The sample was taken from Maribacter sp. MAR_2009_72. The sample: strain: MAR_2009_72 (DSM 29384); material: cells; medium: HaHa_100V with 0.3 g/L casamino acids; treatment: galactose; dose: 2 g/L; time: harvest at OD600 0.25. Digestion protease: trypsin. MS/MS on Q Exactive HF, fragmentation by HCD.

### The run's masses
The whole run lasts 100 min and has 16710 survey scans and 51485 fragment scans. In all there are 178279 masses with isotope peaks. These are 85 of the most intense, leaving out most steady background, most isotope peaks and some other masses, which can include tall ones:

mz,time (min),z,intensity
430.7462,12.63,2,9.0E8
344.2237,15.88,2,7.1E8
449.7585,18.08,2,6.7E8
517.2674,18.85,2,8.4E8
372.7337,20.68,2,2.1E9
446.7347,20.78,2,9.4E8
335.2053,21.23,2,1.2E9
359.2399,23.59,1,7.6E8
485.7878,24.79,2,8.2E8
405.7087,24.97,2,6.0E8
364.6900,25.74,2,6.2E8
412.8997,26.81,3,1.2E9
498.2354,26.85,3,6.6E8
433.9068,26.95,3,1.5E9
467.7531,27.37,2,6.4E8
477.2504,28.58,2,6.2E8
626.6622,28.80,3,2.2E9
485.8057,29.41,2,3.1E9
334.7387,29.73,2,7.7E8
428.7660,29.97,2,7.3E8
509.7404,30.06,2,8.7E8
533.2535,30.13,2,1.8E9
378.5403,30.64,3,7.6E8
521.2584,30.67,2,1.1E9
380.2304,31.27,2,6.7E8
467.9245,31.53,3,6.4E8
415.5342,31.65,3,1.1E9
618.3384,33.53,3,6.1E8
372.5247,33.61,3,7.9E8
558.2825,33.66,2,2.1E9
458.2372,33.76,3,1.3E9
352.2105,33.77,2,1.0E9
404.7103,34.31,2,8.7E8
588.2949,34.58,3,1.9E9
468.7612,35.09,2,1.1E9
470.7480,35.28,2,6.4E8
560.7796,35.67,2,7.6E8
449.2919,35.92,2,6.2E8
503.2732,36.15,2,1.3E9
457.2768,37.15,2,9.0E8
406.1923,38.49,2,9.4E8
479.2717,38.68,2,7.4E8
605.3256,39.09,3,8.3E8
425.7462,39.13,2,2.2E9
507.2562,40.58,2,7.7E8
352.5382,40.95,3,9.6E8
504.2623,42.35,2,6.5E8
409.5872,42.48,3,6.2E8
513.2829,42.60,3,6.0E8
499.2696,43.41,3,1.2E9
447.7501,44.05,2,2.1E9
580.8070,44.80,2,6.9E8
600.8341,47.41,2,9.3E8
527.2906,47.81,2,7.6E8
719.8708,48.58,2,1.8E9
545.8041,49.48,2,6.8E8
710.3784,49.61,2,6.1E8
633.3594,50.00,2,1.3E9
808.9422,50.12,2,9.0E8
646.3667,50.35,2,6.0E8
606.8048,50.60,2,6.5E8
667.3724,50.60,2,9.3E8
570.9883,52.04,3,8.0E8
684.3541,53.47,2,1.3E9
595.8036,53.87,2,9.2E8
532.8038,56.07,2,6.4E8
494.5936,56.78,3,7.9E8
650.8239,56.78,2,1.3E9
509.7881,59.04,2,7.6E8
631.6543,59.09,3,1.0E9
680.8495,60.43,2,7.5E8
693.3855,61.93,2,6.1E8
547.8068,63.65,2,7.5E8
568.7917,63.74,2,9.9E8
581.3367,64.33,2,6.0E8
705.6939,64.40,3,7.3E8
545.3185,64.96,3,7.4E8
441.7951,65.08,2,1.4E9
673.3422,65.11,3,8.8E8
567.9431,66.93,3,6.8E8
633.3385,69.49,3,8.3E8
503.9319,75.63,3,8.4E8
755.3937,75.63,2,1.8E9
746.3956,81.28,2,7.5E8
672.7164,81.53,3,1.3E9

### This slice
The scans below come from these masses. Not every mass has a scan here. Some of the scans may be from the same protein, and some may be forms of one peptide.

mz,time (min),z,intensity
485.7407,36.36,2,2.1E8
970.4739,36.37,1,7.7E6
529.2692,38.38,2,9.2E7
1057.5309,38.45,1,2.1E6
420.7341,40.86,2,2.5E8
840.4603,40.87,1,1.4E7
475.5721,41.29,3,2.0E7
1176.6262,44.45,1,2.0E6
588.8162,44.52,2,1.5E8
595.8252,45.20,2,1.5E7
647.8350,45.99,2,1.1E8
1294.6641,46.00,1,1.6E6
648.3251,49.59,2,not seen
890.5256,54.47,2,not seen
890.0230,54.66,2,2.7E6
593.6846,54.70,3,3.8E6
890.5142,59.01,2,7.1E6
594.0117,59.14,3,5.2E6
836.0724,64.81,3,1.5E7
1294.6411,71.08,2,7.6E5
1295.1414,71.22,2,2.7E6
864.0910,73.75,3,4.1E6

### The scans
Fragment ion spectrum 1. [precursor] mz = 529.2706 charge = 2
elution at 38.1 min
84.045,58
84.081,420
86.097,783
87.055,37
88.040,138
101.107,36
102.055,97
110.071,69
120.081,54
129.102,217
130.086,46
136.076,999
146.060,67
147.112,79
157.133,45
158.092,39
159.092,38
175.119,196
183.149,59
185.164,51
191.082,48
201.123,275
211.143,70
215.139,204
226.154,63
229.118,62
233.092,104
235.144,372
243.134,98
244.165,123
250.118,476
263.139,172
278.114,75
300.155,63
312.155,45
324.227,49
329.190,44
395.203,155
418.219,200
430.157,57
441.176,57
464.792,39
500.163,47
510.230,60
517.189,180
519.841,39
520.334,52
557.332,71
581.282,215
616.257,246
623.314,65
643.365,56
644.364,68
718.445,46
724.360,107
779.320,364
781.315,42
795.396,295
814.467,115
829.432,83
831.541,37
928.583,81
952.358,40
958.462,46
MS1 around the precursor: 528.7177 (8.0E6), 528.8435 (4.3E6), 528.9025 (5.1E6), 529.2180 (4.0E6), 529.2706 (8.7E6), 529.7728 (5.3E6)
Best candidate: VTSFEVGYR, strong, 95%
Source protein: a variant or close relative of Outer membrane receptor proteins, mostly Fe transport (SAMN05192540_0870, A0A1H4KCH4, Maribacter dokdonensis)
Fragment matches: y1 = 175.119 | y3 = 395.203 | y5 = 623.314 | y8 = 958.462 | b2 = 201.123 | y1-NH3 = 158.092 | imm E-H2O = 84.045 | imm E = 102.055 | imm F = 120.081 | imm Y = 136.076

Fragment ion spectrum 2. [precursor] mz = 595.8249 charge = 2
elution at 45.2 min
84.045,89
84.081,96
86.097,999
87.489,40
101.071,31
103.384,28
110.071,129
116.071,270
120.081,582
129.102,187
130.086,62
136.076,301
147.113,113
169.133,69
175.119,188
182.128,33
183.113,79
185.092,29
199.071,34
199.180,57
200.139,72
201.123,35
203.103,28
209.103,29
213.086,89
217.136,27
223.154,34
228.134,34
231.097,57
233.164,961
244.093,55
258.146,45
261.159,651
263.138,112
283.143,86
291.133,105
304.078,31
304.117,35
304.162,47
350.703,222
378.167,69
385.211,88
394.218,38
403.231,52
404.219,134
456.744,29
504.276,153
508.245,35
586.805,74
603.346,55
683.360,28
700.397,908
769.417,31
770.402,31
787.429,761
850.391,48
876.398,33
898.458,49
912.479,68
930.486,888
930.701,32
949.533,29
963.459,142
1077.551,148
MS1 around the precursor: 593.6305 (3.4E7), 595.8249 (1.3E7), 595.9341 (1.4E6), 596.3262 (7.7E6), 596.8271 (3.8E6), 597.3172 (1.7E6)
Best candidate: IFE[Methyl]SPVTVER, strong, 90%
Source protein: Outer membrane receptor proteins, mostly Fe transport (SAMN05192540_0870, A0A1H4KCH4, Maribacter dokdonensis)
Fragment matches: y1 = 175.119 | y2 = 304.162 | y3 = 403.231 | y4 = 504.276 | y5 = 603.346 | y6 = 700.397 | y6 2+ = 350.703 | y7 = 787.429 | y7 2+ = 394.218 | y8 = 930.486 | y9 = 1077.551 | b2 = 261.159 | b3 = 404.219 | y7-H2O = 769.417 | y7-H2O 2+ = 385.211 | y8-H2O = 912.479 | y8-H2O 2+ = 456.744 | b7-H2O = 770.402 | a2 = 233.164 | VT-H2O internal = 183.113 | SP internal = 185.092 | VT internal = 201.123 | E[Methyl]S-CO internal = 203.103 | E[Methyl]S-H2O internal = 213.086 | E[Methyl]S internal = 231.097 | FE[Methyl]-CO internal = 263.138 | FE[Methyl] internal = 291.133 | FE[Methyl]S internal = 378.167 | imm E-H2O = 84.045 | imm L/I = 86.097 | imm F = 120.081

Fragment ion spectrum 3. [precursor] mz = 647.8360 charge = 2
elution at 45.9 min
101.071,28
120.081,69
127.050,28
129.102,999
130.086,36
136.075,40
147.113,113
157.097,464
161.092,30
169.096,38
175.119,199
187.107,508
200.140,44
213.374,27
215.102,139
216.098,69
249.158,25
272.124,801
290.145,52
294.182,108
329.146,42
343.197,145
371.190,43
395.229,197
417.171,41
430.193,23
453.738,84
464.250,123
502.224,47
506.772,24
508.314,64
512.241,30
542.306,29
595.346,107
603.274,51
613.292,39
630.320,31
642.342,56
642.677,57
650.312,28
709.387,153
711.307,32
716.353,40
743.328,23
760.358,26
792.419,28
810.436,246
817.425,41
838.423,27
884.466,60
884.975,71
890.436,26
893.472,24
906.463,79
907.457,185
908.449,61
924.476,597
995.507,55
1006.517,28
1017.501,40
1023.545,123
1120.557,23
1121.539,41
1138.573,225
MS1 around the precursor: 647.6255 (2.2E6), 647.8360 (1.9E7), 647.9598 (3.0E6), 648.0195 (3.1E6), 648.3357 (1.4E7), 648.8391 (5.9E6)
Best candidate: GVDVNTNSLTFK, very strong, 99%
Source protein: Outer membrane receptor proteins, mostly Fe transport (SAMN05192540_0870, A0A1H4KCH4, Maribacter dokdonensis)
Fragment matches: y1 = 147.113 | y2 = 294.182 | y3 = 395.229 | y4 = 508.314 | y5 = 595.346 | y6 = 709.387 | y7 = 810.436 | y8 = 924.476 | y9 = 1023.545 | y10 = 1138.573 | b2 = 157.097 | b3 = 272.124 | b4 = 371.190 | y1-NH3 = 130.086 | y7-H2O = 792.419 | y8-H2O = 906.463 | y8-NH3 = 907.457 | y8-H2O 2+ = 453.738 | y9-NH3 = 1006.517 | y10-H2O = 1120.557 | y10-NH3 = 1121.539 | a2 = 129.102 | a4 = 343.197 | VD-CO internal = 187.107 | VD internal = 215.102 | NT internal = 216.098 | DVN internal = 329.146 | NTNS internal = 417.171 | DVNT internal = 430.193 | imm F = 120.081

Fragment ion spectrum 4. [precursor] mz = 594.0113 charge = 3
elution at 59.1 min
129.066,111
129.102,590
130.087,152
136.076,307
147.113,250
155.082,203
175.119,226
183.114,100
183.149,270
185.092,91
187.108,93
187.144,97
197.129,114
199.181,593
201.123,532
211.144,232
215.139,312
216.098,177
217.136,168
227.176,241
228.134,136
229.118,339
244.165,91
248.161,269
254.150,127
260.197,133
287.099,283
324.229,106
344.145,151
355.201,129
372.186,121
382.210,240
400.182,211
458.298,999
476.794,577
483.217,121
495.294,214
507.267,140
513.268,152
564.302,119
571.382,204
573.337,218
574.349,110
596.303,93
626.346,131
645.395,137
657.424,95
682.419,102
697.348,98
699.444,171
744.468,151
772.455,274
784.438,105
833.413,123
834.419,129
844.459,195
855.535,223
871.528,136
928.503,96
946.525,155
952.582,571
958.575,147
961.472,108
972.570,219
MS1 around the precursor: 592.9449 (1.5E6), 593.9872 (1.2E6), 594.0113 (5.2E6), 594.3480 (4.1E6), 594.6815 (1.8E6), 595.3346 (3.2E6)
Best candidate: ILN[Deamidated]GNITTPGVQIPITK, moderate, 80% / ILNGN[Deamidated]ITTPGVQIPITK, very weak, 20%
Fragment matches under the best match: y1 = 147.113 | y2 = 248.161 | y4 = 458.298 | y5 = 571.382 | y6 = 699.444 | y8 = 855.535 | y9 = 952.582 | y9 2+ = 476.794 | b2 = 227.176 | b5 = 513.268 | b6 = 626.346 | y1-H2O = 129.102 | y1-NH3 = 130.087 | y6-NH3 = 682.419 | a2 = 199.181 | PGV internal = 254.150 | N[Deamidated]GN internal = 287.099 | IPI internal = 324.229 | TPGV internal = 355.201 | PGVQ internal = 382.210 | LN[Deamidated]GN internal = 400.182 | PGVQI internal = 495.294

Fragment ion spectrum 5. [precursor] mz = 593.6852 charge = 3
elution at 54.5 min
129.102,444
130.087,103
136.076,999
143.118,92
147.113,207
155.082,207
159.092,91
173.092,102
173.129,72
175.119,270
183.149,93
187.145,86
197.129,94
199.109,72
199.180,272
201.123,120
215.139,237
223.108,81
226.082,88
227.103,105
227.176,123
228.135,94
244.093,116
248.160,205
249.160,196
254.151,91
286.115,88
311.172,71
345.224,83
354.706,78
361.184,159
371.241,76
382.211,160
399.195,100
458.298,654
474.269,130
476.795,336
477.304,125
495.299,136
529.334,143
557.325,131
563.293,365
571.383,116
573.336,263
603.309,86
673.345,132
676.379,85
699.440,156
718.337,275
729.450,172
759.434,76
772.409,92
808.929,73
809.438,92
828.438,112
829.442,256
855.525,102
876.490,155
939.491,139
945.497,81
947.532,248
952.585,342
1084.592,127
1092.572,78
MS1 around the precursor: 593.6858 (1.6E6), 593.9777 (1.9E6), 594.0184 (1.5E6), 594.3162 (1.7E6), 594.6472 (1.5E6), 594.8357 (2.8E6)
Best candidate: ILNGNITTPGVQIPITK, very strong, 99%
Fragment matches: y1 = 147.113 | y2 = 248.160 | y4 = 458.298 | y5 = 571.383 | y6 = 699.440 | y8 = 855.525 | y9 = 952.585 | y9 2+ = 476.795 | b2 = 227.176 | y1-H2O = 129.102 | y1-NH3 = 130.087 | a2 = 199.180 | PGV internal = 254.151 | NGN internal = 286.115 | PGVQ internal = 382.211 | LNGN internal = 399.195
Looks chimeric with: YGTFNLHASLLPQYR [z=3] - y1 = 175.119 | y4 = 563.293 | y5 = 676.379 | y7 = 876.490 | y8 = 947.532 | y9 = 1084.592

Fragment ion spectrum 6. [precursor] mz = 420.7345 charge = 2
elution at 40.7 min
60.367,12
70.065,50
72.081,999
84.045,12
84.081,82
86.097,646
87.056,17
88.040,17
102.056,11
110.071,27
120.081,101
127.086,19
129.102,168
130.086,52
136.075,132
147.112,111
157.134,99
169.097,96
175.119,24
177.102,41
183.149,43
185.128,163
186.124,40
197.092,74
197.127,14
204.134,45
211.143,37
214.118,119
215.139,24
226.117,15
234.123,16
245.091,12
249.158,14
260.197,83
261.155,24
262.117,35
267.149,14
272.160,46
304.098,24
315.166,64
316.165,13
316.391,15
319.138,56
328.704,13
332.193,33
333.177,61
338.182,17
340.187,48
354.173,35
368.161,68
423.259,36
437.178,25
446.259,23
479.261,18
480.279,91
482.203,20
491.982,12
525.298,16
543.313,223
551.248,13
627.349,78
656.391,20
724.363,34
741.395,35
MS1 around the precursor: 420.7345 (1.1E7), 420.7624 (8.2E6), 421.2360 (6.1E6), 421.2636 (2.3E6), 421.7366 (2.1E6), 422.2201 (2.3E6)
Best candidate: VNFGYLK, very strong, 99%
Source protein: Outer membrane receptor proteins, mostly Fe transport (SAMN05192540_0870, A0A1H4KCH4, Maribacter dokdonensis)
Fragment matches: y1 = 147.112 | y2 = 260.197 | y3 = 423.259 | y4 = 480.279 | y5 = 627.349 | y6 = 741.395 | b2 = 214.118 | y1-H2O = 129.102 | y1-NH3 = 130.086 | y6-NH3 = 724.363 | b2-NH3 = 197.092 | a2 = 186.124 | NF-CO internal = 234.123 | NF internal = 262.117 | NFG internal = 319.138 | FGY internal = 368.161 | NFGY internal = 482.203 | imm V = 72.081 | imm K-NH3 = 84.081 | imm L/I = 86.097 | imm N = 87.056 | imm F = 120.081 | imm Y = 136.075

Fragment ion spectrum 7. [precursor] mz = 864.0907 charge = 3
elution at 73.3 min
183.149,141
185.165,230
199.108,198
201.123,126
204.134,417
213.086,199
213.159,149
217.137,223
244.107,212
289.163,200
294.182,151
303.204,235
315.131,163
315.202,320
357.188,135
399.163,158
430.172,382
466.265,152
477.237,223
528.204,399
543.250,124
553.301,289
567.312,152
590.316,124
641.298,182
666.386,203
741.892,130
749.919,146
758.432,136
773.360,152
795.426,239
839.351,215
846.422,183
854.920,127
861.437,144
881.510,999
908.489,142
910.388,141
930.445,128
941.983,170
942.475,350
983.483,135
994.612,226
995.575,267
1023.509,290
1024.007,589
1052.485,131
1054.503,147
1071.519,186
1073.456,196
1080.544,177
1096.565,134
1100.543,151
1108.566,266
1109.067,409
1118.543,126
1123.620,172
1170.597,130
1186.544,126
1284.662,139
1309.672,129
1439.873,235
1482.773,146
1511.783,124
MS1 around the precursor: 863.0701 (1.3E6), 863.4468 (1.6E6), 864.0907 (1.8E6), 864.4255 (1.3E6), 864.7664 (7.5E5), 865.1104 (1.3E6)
Best candidate: ADWGLYYRPIEDN[Deamidated]SLEISYVGK at M+1, strong, 90%
Source protein: Outer membrane receptor proteins, mostly Fe transport (SAMN05192540_0870, A0A1H4KCH4, Maribacter dokdonensis)
Fragment matches: y2 = 204.134 | y3 = 303.204 | y4 = 466.265 | y5 = 553.301 | y6 = 666.386 | y7 = 795.426 | y16 2+ = 942.475 | y17 2+ = 1024.007 | y18 2+ = 1080.544 | y19 2+ = 1109.067 | b4 = 430.172 | b5 = 543.250 | y19-NH3 2+ = 1100.543

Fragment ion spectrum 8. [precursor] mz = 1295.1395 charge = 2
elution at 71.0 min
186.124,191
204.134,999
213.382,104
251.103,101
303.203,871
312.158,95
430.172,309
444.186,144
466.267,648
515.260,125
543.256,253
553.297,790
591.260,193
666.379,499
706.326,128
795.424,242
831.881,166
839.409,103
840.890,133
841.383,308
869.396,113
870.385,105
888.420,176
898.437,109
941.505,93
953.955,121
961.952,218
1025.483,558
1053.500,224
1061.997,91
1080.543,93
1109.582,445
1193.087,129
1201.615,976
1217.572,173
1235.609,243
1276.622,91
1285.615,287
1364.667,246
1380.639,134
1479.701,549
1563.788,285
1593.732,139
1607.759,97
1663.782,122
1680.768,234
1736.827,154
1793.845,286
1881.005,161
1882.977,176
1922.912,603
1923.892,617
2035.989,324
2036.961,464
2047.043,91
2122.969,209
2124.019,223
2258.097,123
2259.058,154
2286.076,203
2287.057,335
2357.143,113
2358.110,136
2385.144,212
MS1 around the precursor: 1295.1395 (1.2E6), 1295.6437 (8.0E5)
Best candidate: ADWGLYYRPIEDNSLELSYVGK at M+1, moderate, 70% / ADWGLYYRPIEDNSLEISYVGK at M+1, very weak, 30%
Source protein: Outer membrane receptor proteins, mostly Fe transport (SAMN05192540_0870, A0A1H4KCH4, Maribacter dokdonensis)
Fragment matches under the best match: y2 = 204.134 | y3 = 303.203 | y4 = 466.267 | y5 = 553.297 | y6 = 666.379 | y7 = 795.424 | y10 = 1109.582 | y14 = 1563.788 | y16 = 1882.977 | y20 2+ = 1201.615 | b4 = 430.172 | b5 = 543.256 | b6 = 706.326 | b7 = 869.396 | b8 = 1025.483 | b10 = 1235.609 | b11 = 1364.667 | b12 = 1479.701 | b13 = 1593.732 | b14 = 1680.768 | b14 2+ = 840.890 | b15 = 1793.845 | b16 = 1922.912 | b16 2+ = 961.952 | b17 = 2035.989 | b18 = 2122.969 | b18 2+ = 1061.997 | b19 = 2286.076 | b20 = 2385.144 | b20 2+ = 1193.087 | y2-H2O = 186.124 | b14-H2O 2+ = 831.881 | b15-H2O 2+ = 888.420 | b18-NH3 2+ = 1053.500 | a5 = 515.260 | a20 = 2357.143 | precursor-H2O 2+ = 1285.615 | SY internal = 251.103

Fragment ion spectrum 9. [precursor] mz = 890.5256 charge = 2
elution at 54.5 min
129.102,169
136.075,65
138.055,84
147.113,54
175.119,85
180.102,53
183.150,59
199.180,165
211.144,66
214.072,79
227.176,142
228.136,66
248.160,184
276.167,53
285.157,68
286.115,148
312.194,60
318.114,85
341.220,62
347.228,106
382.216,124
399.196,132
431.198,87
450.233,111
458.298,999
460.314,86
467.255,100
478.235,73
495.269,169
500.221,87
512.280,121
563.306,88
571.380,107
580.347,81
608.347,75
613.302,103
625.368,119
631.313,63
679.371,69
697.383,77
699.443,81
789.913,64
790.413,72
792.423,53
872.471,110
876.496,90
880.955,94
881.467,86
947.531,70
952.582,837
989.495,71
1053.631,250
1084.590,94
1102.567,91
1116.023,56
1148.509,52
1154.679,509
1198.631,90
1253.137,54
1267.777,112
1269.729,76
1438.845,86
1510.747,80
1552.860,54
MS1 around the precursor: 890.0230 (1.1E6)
Best candidate: ILNGNITTPGVQIPITK at M+1, very strong, 99%
Fragment matches: y1 = 147.113 | y2 = 248.160 | y4 = 458.298 | y5 = 571.380 | y6 = 699.443 | y9 = 952.582 | y10 = 1053.631 | y11 = 1154.679 | y12 = 1267.777 | y14 = 1438.845 | y15 = 1552.860 | b2 = 227.176 | b3 = 341.220 | b5 = 512.280 | b6 = 625.368 | y1-H2O = 129.102 | b6-NH3 = 608.347 | a2 = 199.180 | IP-CO internal = 183.150 | IP internal = 211.144 | LN internal = 228.136 | LNG internal = 285.157 | NGN internal = 286.115 | PIT internal = 312.194

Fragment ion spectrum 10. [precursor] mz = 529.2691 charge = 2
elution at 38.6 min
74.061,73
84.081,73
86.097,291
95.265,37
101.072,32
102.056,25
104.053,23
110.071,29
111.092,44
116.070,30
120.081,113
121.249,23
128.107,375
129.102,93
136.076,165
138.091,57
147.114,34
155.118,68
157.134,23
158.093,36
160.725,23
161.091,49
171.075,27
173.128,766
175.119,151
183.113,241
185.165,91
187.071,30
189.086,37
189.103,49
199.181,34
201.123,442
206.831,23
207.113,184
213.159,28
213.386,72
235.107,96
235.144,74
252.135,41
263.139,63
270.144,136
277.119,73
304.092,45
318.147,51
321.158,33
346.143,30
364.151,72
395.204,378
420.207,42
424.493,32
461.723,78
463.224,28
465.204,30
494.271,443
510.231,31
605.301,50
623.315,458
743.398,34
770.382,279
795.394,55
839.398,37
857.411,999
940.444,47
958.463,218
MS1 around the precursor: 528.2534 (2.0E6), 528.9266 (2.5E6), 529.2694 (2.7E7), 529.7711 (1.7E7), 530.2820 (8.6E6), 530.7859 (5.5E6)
The same precursor as scan 1. The peaks in common include that scan's b2, y1, y3, y5 and y8.
Best candidate: VTSFEVGYR, very strong, 99%
Source protein: a variant or close relative of Outer membrane receptor proteins, mostly Fe transport (SAMN05192540_0870, A0A1H4KCH4, Maribacter dokdonensis)
Fragment matches: y1 = 175.119 | y3 = 395.204 | y4 = 494.271 | y5 = 623.315 | y6 = 770.382 | y7 = 857.411 | y8 = 958.463 | b2 = 201.123 | y1-NH3 = 158.093 | y2-NH3 = 321.158 | y5-H2O = 605.301 | y7-H2O = 839.398 | y7-H2O 2+ = 420.207 | y8-H2O = 940.444 | b2-H2O = 183.113 | b3-H2O = 270.144 | a2 = 173.128 | TS-CO internal = 161.091 | TS-H2O internal = 171.075 | TS internal = 189.086 | SF-CO internal = 207.113 | SF internal = 235.107 | FE internal = 277.119 | SFE internal = 364.151 | imm T = 74.061 | imm E = 102.056 | imm F = 120.081 | imm Y = 136.076

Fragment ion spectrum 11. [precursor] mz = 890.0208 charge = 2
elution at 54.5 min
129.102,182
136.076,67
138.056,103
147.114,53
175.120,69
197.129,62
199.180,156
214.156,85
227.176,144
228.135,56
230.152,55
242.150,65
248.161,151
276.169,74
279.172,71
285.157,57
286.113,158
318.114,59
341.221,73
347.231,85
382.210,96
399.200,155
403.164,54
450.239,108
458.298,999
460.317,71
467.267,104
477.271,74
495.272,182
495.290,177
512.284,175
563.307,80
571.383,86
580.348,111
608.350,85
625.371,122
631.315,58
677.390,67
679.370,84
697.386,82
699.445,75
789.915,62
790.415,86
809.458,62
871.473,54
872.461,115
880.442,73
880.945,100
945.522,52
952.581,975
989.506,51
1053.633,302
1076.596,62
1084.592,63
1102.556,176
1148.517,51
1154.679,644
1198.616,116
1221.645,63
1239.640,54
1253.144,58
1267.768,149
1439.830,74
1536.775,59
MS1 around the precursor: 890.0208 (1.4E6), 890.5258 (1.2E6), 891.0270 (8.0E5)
Same neutral mass as scan 5, in a different charge state and at about the same time. The peaks in common include that scan's b2, y1, y2, y4, y5, y6 and y9.
Best candidate: ILNGNITTPGVQIPITK, very strong, 99%
Fragment matches: y1 = 147.114 | y2 = 248.161 | y4 = 458.298 | y5 = 571.383 | y6 = 699.445 | y9 = 952.581 | y10 = 1053.633 | y11 = 1154.679 | y12 = 1267.768 | b2 = 227.176 | b3 = 341.221 | b5 = 512.284 | b6 = 625.371 | y1-H2O = 129.102 | y2-H2O = 230.152 | b8-H2O = 809.458 | a2 = 199.180 | QI-CO internal = 214.156 | LN internal = 228.135 | QI internal = 242.150 | LNG internal = 285.157 | NGN internal = 286.113 | PGVQ internal = 382.210 | LNGN internal = 399.200

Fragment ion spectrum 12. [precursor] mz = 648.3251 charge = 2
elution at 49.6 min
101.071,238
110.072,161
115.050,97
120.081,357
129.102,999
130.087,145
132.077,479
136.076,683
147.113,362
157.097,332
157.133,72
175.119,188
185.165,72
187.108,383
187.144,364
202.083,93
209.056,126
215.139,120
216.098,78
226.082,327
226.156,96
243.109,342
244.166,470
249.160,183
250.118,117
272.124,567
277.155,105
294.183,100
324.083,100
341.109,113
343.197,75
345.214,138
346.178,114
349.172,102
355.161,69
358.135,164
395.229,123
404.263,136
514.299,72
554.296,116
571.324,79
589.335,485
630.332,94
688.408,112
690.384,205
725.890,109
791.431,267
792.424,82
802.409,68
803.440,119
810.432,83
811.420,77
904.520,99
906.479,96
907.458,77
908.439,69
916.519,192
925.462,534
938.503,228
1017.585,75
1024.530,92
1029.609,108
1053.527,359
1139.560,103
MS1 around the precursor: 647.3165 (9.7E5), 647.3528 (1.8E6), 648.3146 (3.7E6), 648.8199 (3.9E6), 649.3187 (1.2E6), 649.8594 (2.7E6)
Relative to scan 3, this peptide measures about 0.98 Da heavier. Recurring here: that scan's b2, b3, y1, y2, y3 and y7. Shifted by that mass: that scan's y8 to 925.462, y9 to 1024.530, y10 to 1139.560.
Best candidate: GVDVN[Deamidated]TNSLTFK, weak, 50% / GVDVNTN[Deamidated]SLTFK, weak, 45%
Source protein: Outer membrane receptor proteins, mostly Fe transport (SAMN05192540_0870, A0A1H4KCH4, Maribacter dokdonensis)
Fragment matches under the best match: y1 = 147.113 | y2 = 294.183 | y3 = 395.229 | y7 = 810.432 | y8 = 925.462 | y9 = 1024.530 | y10 = 1139.560 | b2 = 157.097 | b3 = 272.124 | y1-NH3 = 130.087 | y2-NH3 = 277.155 | y7-H2O = 792.424 | y8-H2O = 907.458 | y8-NH3 = 908.439 | a2 = 129.102 | imm F = 120.081

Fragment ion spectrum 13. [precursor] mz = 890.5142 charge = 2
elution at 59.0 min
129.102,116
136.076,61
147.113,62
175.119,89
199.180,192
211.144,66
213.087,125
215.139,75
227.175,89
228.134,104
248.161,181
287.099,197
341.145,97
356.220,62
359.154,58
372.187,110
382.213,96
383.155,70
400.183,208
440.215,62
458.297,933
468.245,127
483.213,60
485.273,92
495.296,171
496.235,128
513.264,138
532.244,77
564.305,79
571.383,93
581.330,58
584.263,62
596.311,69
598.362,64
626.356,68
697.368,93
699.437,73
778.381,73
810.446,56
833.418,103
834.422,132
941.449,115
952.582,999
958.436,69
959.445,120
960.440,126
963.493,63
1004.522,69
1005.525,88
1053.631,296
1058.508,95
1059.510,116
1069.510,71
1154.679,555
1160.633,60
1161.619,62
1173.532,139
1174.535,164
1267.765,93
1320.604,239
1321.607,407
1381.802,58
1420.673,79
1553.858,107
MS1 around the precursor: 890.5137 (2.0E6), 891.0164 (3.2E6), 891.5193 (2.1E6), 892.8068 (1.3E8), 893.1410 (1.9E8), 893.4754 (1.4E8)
Against scan 5, this peptide measures about 0.98 Da heavier. Recurring here: that scan's b2, y1, y2, y4, y5, y6 and y9.
Best candidate: ILN[Deamidated]GNITTPGVQIPITK, strong, 95%
Fragment matches: y1 = 147.113 | y2 = 248.161 | y4 = 458.297 | y5 = 571.383 | y6 = 699.437 | y9 = 952.582 | y10 = 1053.631 | y11 = 1154.679 | y12 = 1267.765 | y13 = 1381.802 | y15 = 1553.858 | b2 = 227.175 | b5 = 513.264 | b6 = 626.356 | y1-H2O = 129.102 | b5-NH3 = 496.235 | b8-H2O = 810.446 | a2 = 199.180 | a5 = 485.273 | IP internal = 211.144 | IT internal = 215.139 | NI internal = 228.134 | N[Deamidated]GN internal = 287.099 | LN[Deamidated]GN internal = 400.183 | PGVQI internal = 495.296

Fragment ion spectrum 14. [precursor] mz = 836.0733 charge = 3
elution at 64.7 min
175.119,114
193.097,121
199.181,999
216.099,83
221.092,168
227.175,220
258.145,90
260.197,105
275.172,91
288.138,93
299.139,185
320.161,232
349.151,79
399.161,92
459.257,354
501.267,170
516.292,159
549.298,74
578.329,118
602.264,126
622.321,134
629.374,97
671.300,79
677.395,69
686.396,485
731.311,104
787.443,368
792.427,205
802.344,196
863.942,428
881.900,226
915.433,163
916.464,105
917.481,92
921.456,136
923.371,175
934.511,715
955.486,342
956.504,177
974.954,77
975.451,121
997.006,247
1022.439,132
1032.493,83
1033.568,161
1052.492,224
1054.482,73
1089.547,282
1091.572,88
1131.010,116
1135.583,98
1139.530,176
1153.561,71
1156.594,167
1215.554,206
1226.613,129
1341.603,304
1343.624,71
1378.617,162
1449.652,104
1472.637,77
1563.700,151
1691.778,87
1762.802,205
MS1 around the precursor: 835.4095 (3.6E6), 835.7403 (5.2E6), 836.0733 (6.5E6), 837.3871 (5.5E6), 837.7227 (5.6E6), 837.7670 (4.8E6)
Best candidate: GYVVADKAGDSYDMVFTGININR at M+1, very strong, 99%
Source protein: a variant or close relative of Outer membrane receptor proteins, mostly Fe transport (SAMN05192540_0870, A0A1H4KCH4, Maribacter dokdonensis)
Fragment matches: y1 = 175.119 | y4 = 516.292 | y5 = 629.374 | y6 = 686.396 | y7 = 787.443 | y8 = 934.511 | y9 = 1033.568 | b2 = 221.092 | b3 = 320.161 | b13 = 1341.603 | b13 2+ = 671.300 | b14 = 1472.637 | b20 2+ = 1052.492 | y8-NH3 = 917.481 | a2 = 193.097

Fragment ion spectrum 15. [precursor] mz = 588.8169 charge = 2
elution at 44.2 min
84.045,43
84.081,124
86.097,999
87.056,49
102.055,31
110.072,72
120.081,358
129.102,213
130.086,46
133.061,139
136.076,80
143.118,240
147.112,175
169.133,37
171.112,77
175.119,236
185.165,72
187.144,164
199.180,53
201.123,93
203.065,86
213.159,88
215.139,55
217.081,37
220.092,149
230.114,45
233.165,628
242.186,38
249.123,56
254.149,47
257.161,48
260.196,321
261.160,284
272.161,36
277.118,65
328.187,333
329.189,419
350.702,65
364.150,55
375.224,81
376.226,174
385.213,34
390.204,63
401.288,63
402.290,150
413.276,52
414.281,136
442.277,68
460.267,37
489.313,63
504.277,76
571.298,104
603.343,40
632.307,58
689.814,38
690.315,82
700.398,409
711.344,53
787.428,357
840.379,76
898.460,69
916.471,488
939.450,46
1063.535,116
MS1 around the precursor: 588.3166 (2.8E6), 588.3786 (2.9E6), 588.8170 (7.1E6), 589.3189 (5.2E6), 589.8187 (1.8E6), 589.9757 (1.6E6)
Relative to scan 2, the neutral mass is about 14.02 Da lighter. Shared peaks include that scan's b2, y1, y4, y5, y6, y6 2+ and y7. Shifted by that mass: scan 2's b3 to 390.204, y8 to 916.471, y9 to 1063.535.
Best candidate: IFESPVTVER, very strong, 99%
Source protein: Outer membrane receptor proteins, mostly Fe transport (SAMN05192540_0870, A0A1H4KCH4, Maribacter dokdonensis)
Fragment matches: y1 = 175.119 | y4 = 504.277 | y5 = 603.343 | y6 = 700.398 | y6 2+ = 350.702 | y7 = 787.428 | y8 = 916.471 | y9 = 1063.535 | b2 = 261.160 | b3 = 390.204 | y8-H2O = 898.460 | a2 = 233.165 | VT internal = 201.123 | ES internal = 217.081 | FE-CO internal = 249.123 | FE internal = 277.118 | FES internal = 364.150 | imm E-H2O = 84.045 | imm L/I = 86.097 | imm E = 102.055 | imm F = 120.081

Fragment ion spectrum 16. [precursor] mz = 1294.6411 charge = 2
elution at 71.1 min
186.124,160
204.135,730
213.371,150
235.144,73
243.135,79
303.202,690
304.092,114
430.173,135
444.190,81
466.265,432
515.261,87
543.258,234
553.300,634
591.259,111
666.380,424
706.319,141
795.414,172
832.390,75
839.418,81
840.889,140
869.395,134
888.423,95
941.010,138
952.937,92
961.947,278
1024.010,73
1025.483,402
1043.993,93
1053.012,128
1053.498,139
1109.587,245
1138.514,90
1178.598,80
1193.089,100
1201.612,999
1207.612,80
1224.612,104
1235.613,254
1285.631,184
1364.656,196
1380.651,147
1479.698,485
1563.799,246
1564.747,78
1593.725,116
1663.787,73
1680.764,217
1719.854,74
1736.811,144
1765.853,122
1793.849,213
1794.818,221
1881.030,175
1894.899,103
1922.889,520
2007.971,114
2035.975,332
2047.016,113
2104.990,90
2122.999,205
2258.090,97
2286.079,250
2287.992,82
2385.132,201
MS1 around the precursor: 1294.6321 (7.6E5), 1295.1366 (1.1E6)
Best candidate: ADWGLYYRPIEDNSLEISYVGK, weak, 50% / ADWGLYYRPIEDNSLELSYVGK, weak, 50%
Source protein: Outer membrane receptor proteins, mostly Fe transport (SAMN05192540_0870, A0A1H4KCH4, Maribacter dokdonensis)
Fragment matches under the best match: y2 = 204.135 | y3 = 303.202 | y4 = 466.265 | y5 = 553.300 | y6 = 666.380 | y7 = 795.414 | y10 = 1109.587 | y11 = 1224.612 | y14 = 1563.799 | y20 2+ = 1201.612 | b4 = 430.173 | b5 = 543.258 | b6 = 706.319 | b7 = 869.395 | b8 = 1025.483 | b10 = 1235.613 | b11 = 1364.656 | b12 = 1479.698 | b13 = 1593.725 | b14 = 1680.764 | b14 2+ = 840.889 | b15 = 1793.849 | b16 = 1922.889 | b16 2+ = 961.947 | b17 = 2035.975 | b18 = 2122.999 | b19 = 2286.079 | b20 = 2385.132 | b20 2+ = 1193.089 | y2-H2O = 186.124 | b15-H2O 2+ = 888.423 | b16-H2O 2+ = 952.937 | b18-H2O = 2104.990 | b18-H2O 2+ = 1053.012 | b18-NH3 2+ = 1053.498 | a5 = 515.261 | a15 = 1765.853 | a16 = 1894.899 | a17 = 2007.971 | precursor-H2O 2+ = 1285.631 | IE internal = 243.135

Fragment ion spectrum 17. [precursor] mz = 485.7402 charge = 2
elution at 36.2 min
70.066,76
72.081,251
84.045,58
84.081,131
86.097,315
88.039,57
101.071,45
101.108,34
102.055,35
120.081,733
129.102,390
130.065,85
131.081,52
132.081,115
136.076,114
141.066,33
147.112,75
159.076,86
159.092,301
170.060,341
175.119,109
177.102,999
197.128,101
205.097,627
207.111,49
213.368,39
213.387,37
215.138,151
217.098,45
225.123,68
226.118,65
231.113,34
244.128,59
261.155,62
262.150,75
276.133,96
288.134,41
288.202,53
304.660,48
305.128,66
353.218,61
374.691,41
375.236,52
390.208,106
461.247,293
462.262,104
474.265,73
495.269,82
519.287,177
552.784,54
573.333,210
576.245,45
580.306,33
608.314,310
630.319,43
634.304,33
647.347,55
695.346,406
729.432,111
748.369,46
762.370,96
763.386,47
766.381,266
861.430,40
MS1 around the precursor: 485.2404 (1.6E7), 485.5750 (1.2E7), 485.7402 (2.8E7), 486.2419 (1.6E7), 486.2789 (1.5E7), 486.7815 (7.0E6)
Best candidate: GFASFANTR, very strong, 99%
Source protein: Outer membrane receptor proteins, mostly Fe transport (SAMN05192540_0870, A0A1H4KCH4, Maribacter dokdonensis)
Fragment matches: y1 = 175.119 | y3 = 390.208 | y4 = 461.247 | y5 = 608.314 | y5 2+ = 304.660 | y6 = 695.346 | y7 = 766.381 | b2 = 205.097 | b3 = 276.133 | y7-H2O = 748.369 | y7-H2O 2+ = 374.691 | a2 = 177.102 | AS-CO internal = 131.081 | AS-H2O internal = 141.066 | AS internal = 159.076 | imm F = 120.081
Looks chimeric with: WYDKVDQGSLSR [z=3] - y2 = 262.150 | y3 = 375.236 | y5 = 519.287 | y6 = 647.347 | y7 = 762.370

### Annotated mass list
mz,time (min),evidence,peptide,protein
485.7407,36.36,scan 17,GFASFANTR,"Outer membrane receptor proteins, mostly Fe transport (A0A1H4KCH4)"
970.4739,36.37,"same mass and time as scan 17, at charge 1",GFASFANTR,"Outer membrane receptor proteins, mostly Fe transport (A0A1H4KCH4)"
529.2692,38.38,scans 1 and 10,VTSFEVGYR,"a variant or close relative of Outer membrane receptor proteins, mostly Fe transport (A0A1H4KCH4)"
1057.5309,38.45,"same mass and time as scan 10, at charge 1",VTSFEVGYR,"a variant or close relative of Outer membrane receptor proteins, mostly Fe transport (A0A1H4KCH4)"
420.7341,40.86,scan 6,VNFGYLK,"Outer membrane receptor proteins, mostly Fe transport (A0A1H4KCH4)"
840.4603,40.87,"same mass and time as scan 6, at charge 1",VNFGYLK,"Outer membrane receptor proteins, mostly Fe transport (A0A1H4KCH4)"
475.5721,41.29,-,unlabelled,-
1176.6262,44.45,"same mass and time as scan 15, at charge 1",IFESPVTVER,"Outer membrane receptor proteins, mostly Fe transport (A0A1H4KCH4)"
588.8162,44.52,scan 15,IFESPVTVER,"Outer membrane receptor proteins, mostly Fe transport (A0A1H4KCH4)"
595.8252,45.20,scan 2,IFE[Methyl]SPVTVER,"Outer membrane receptor proteins, mostly Fe transport (A0A1H4KCH4)"
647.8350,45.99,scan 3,GVDVNTNSLTFK,"Outer membrane receptor proteins, mostly Fe transport (A0A1H4KCH4)"
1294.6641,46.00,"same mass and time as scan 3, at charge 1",GVDVNTNSLTFK,"Outer membrane receptor proteins, mostly Fe transport (A0A1H4KCH4)"
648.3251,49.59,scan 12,GVDVN[Deamidated]TNSLTFK (site uncertain),"Outer membrane receptor proteins, mostly Fe transport (A0A1H4KCH4)"
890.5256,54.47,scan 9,ILNGNITTPGVQIPITK at M+1,-
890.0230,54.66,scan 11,ILNGNITTPGVQIPITK,-
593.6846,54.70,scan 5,ILNGNITTPGVQIPITK,-
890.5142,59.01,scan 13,ILN[Deamidated]GNITTPGVQIPITK,-
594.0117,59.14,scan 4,ILN[Deamidated]GNITTPGVQIPITK (site uncertain),-
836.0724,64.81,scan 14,GYVVADKAGDSYDMVFTGININR at M+1,"a variant or close relative of Outer membrane receptor proteins, mostly Fe transport (A0A1H4KCH4)"
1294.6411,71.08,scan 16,ADWGLYYRPIEDNSLEISYVGK (I or L uncertain),"Outer membrane receptor proteins, mostly Fe transport (A0A1H4KCH4)"
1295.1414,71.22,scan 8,ADWGLYYRPIEDNSLELSYVGK at M+1 (I or L uncertain),"Outer membrane receptor proteins, mostly Fe transport (A0A1H4KCH4)"
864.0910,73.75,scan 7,ADWGLYYRPIEDN[Deamidated]SLEISYVGK at M+1,"Outer membrane receptor proteins, mostly Fe transport (A0A1H4KCH4)"

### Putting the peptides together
- Scans 1, 2, 3, 6, 7, 8, 10, 12, 14, 15, 16 and 17: 8 peptides of Outer membrane receptor proteins, mostly Fe transport (SAMN05192540_0870, A0A1H4KCH4, Maribacter dokdonensis) or of its close relatives.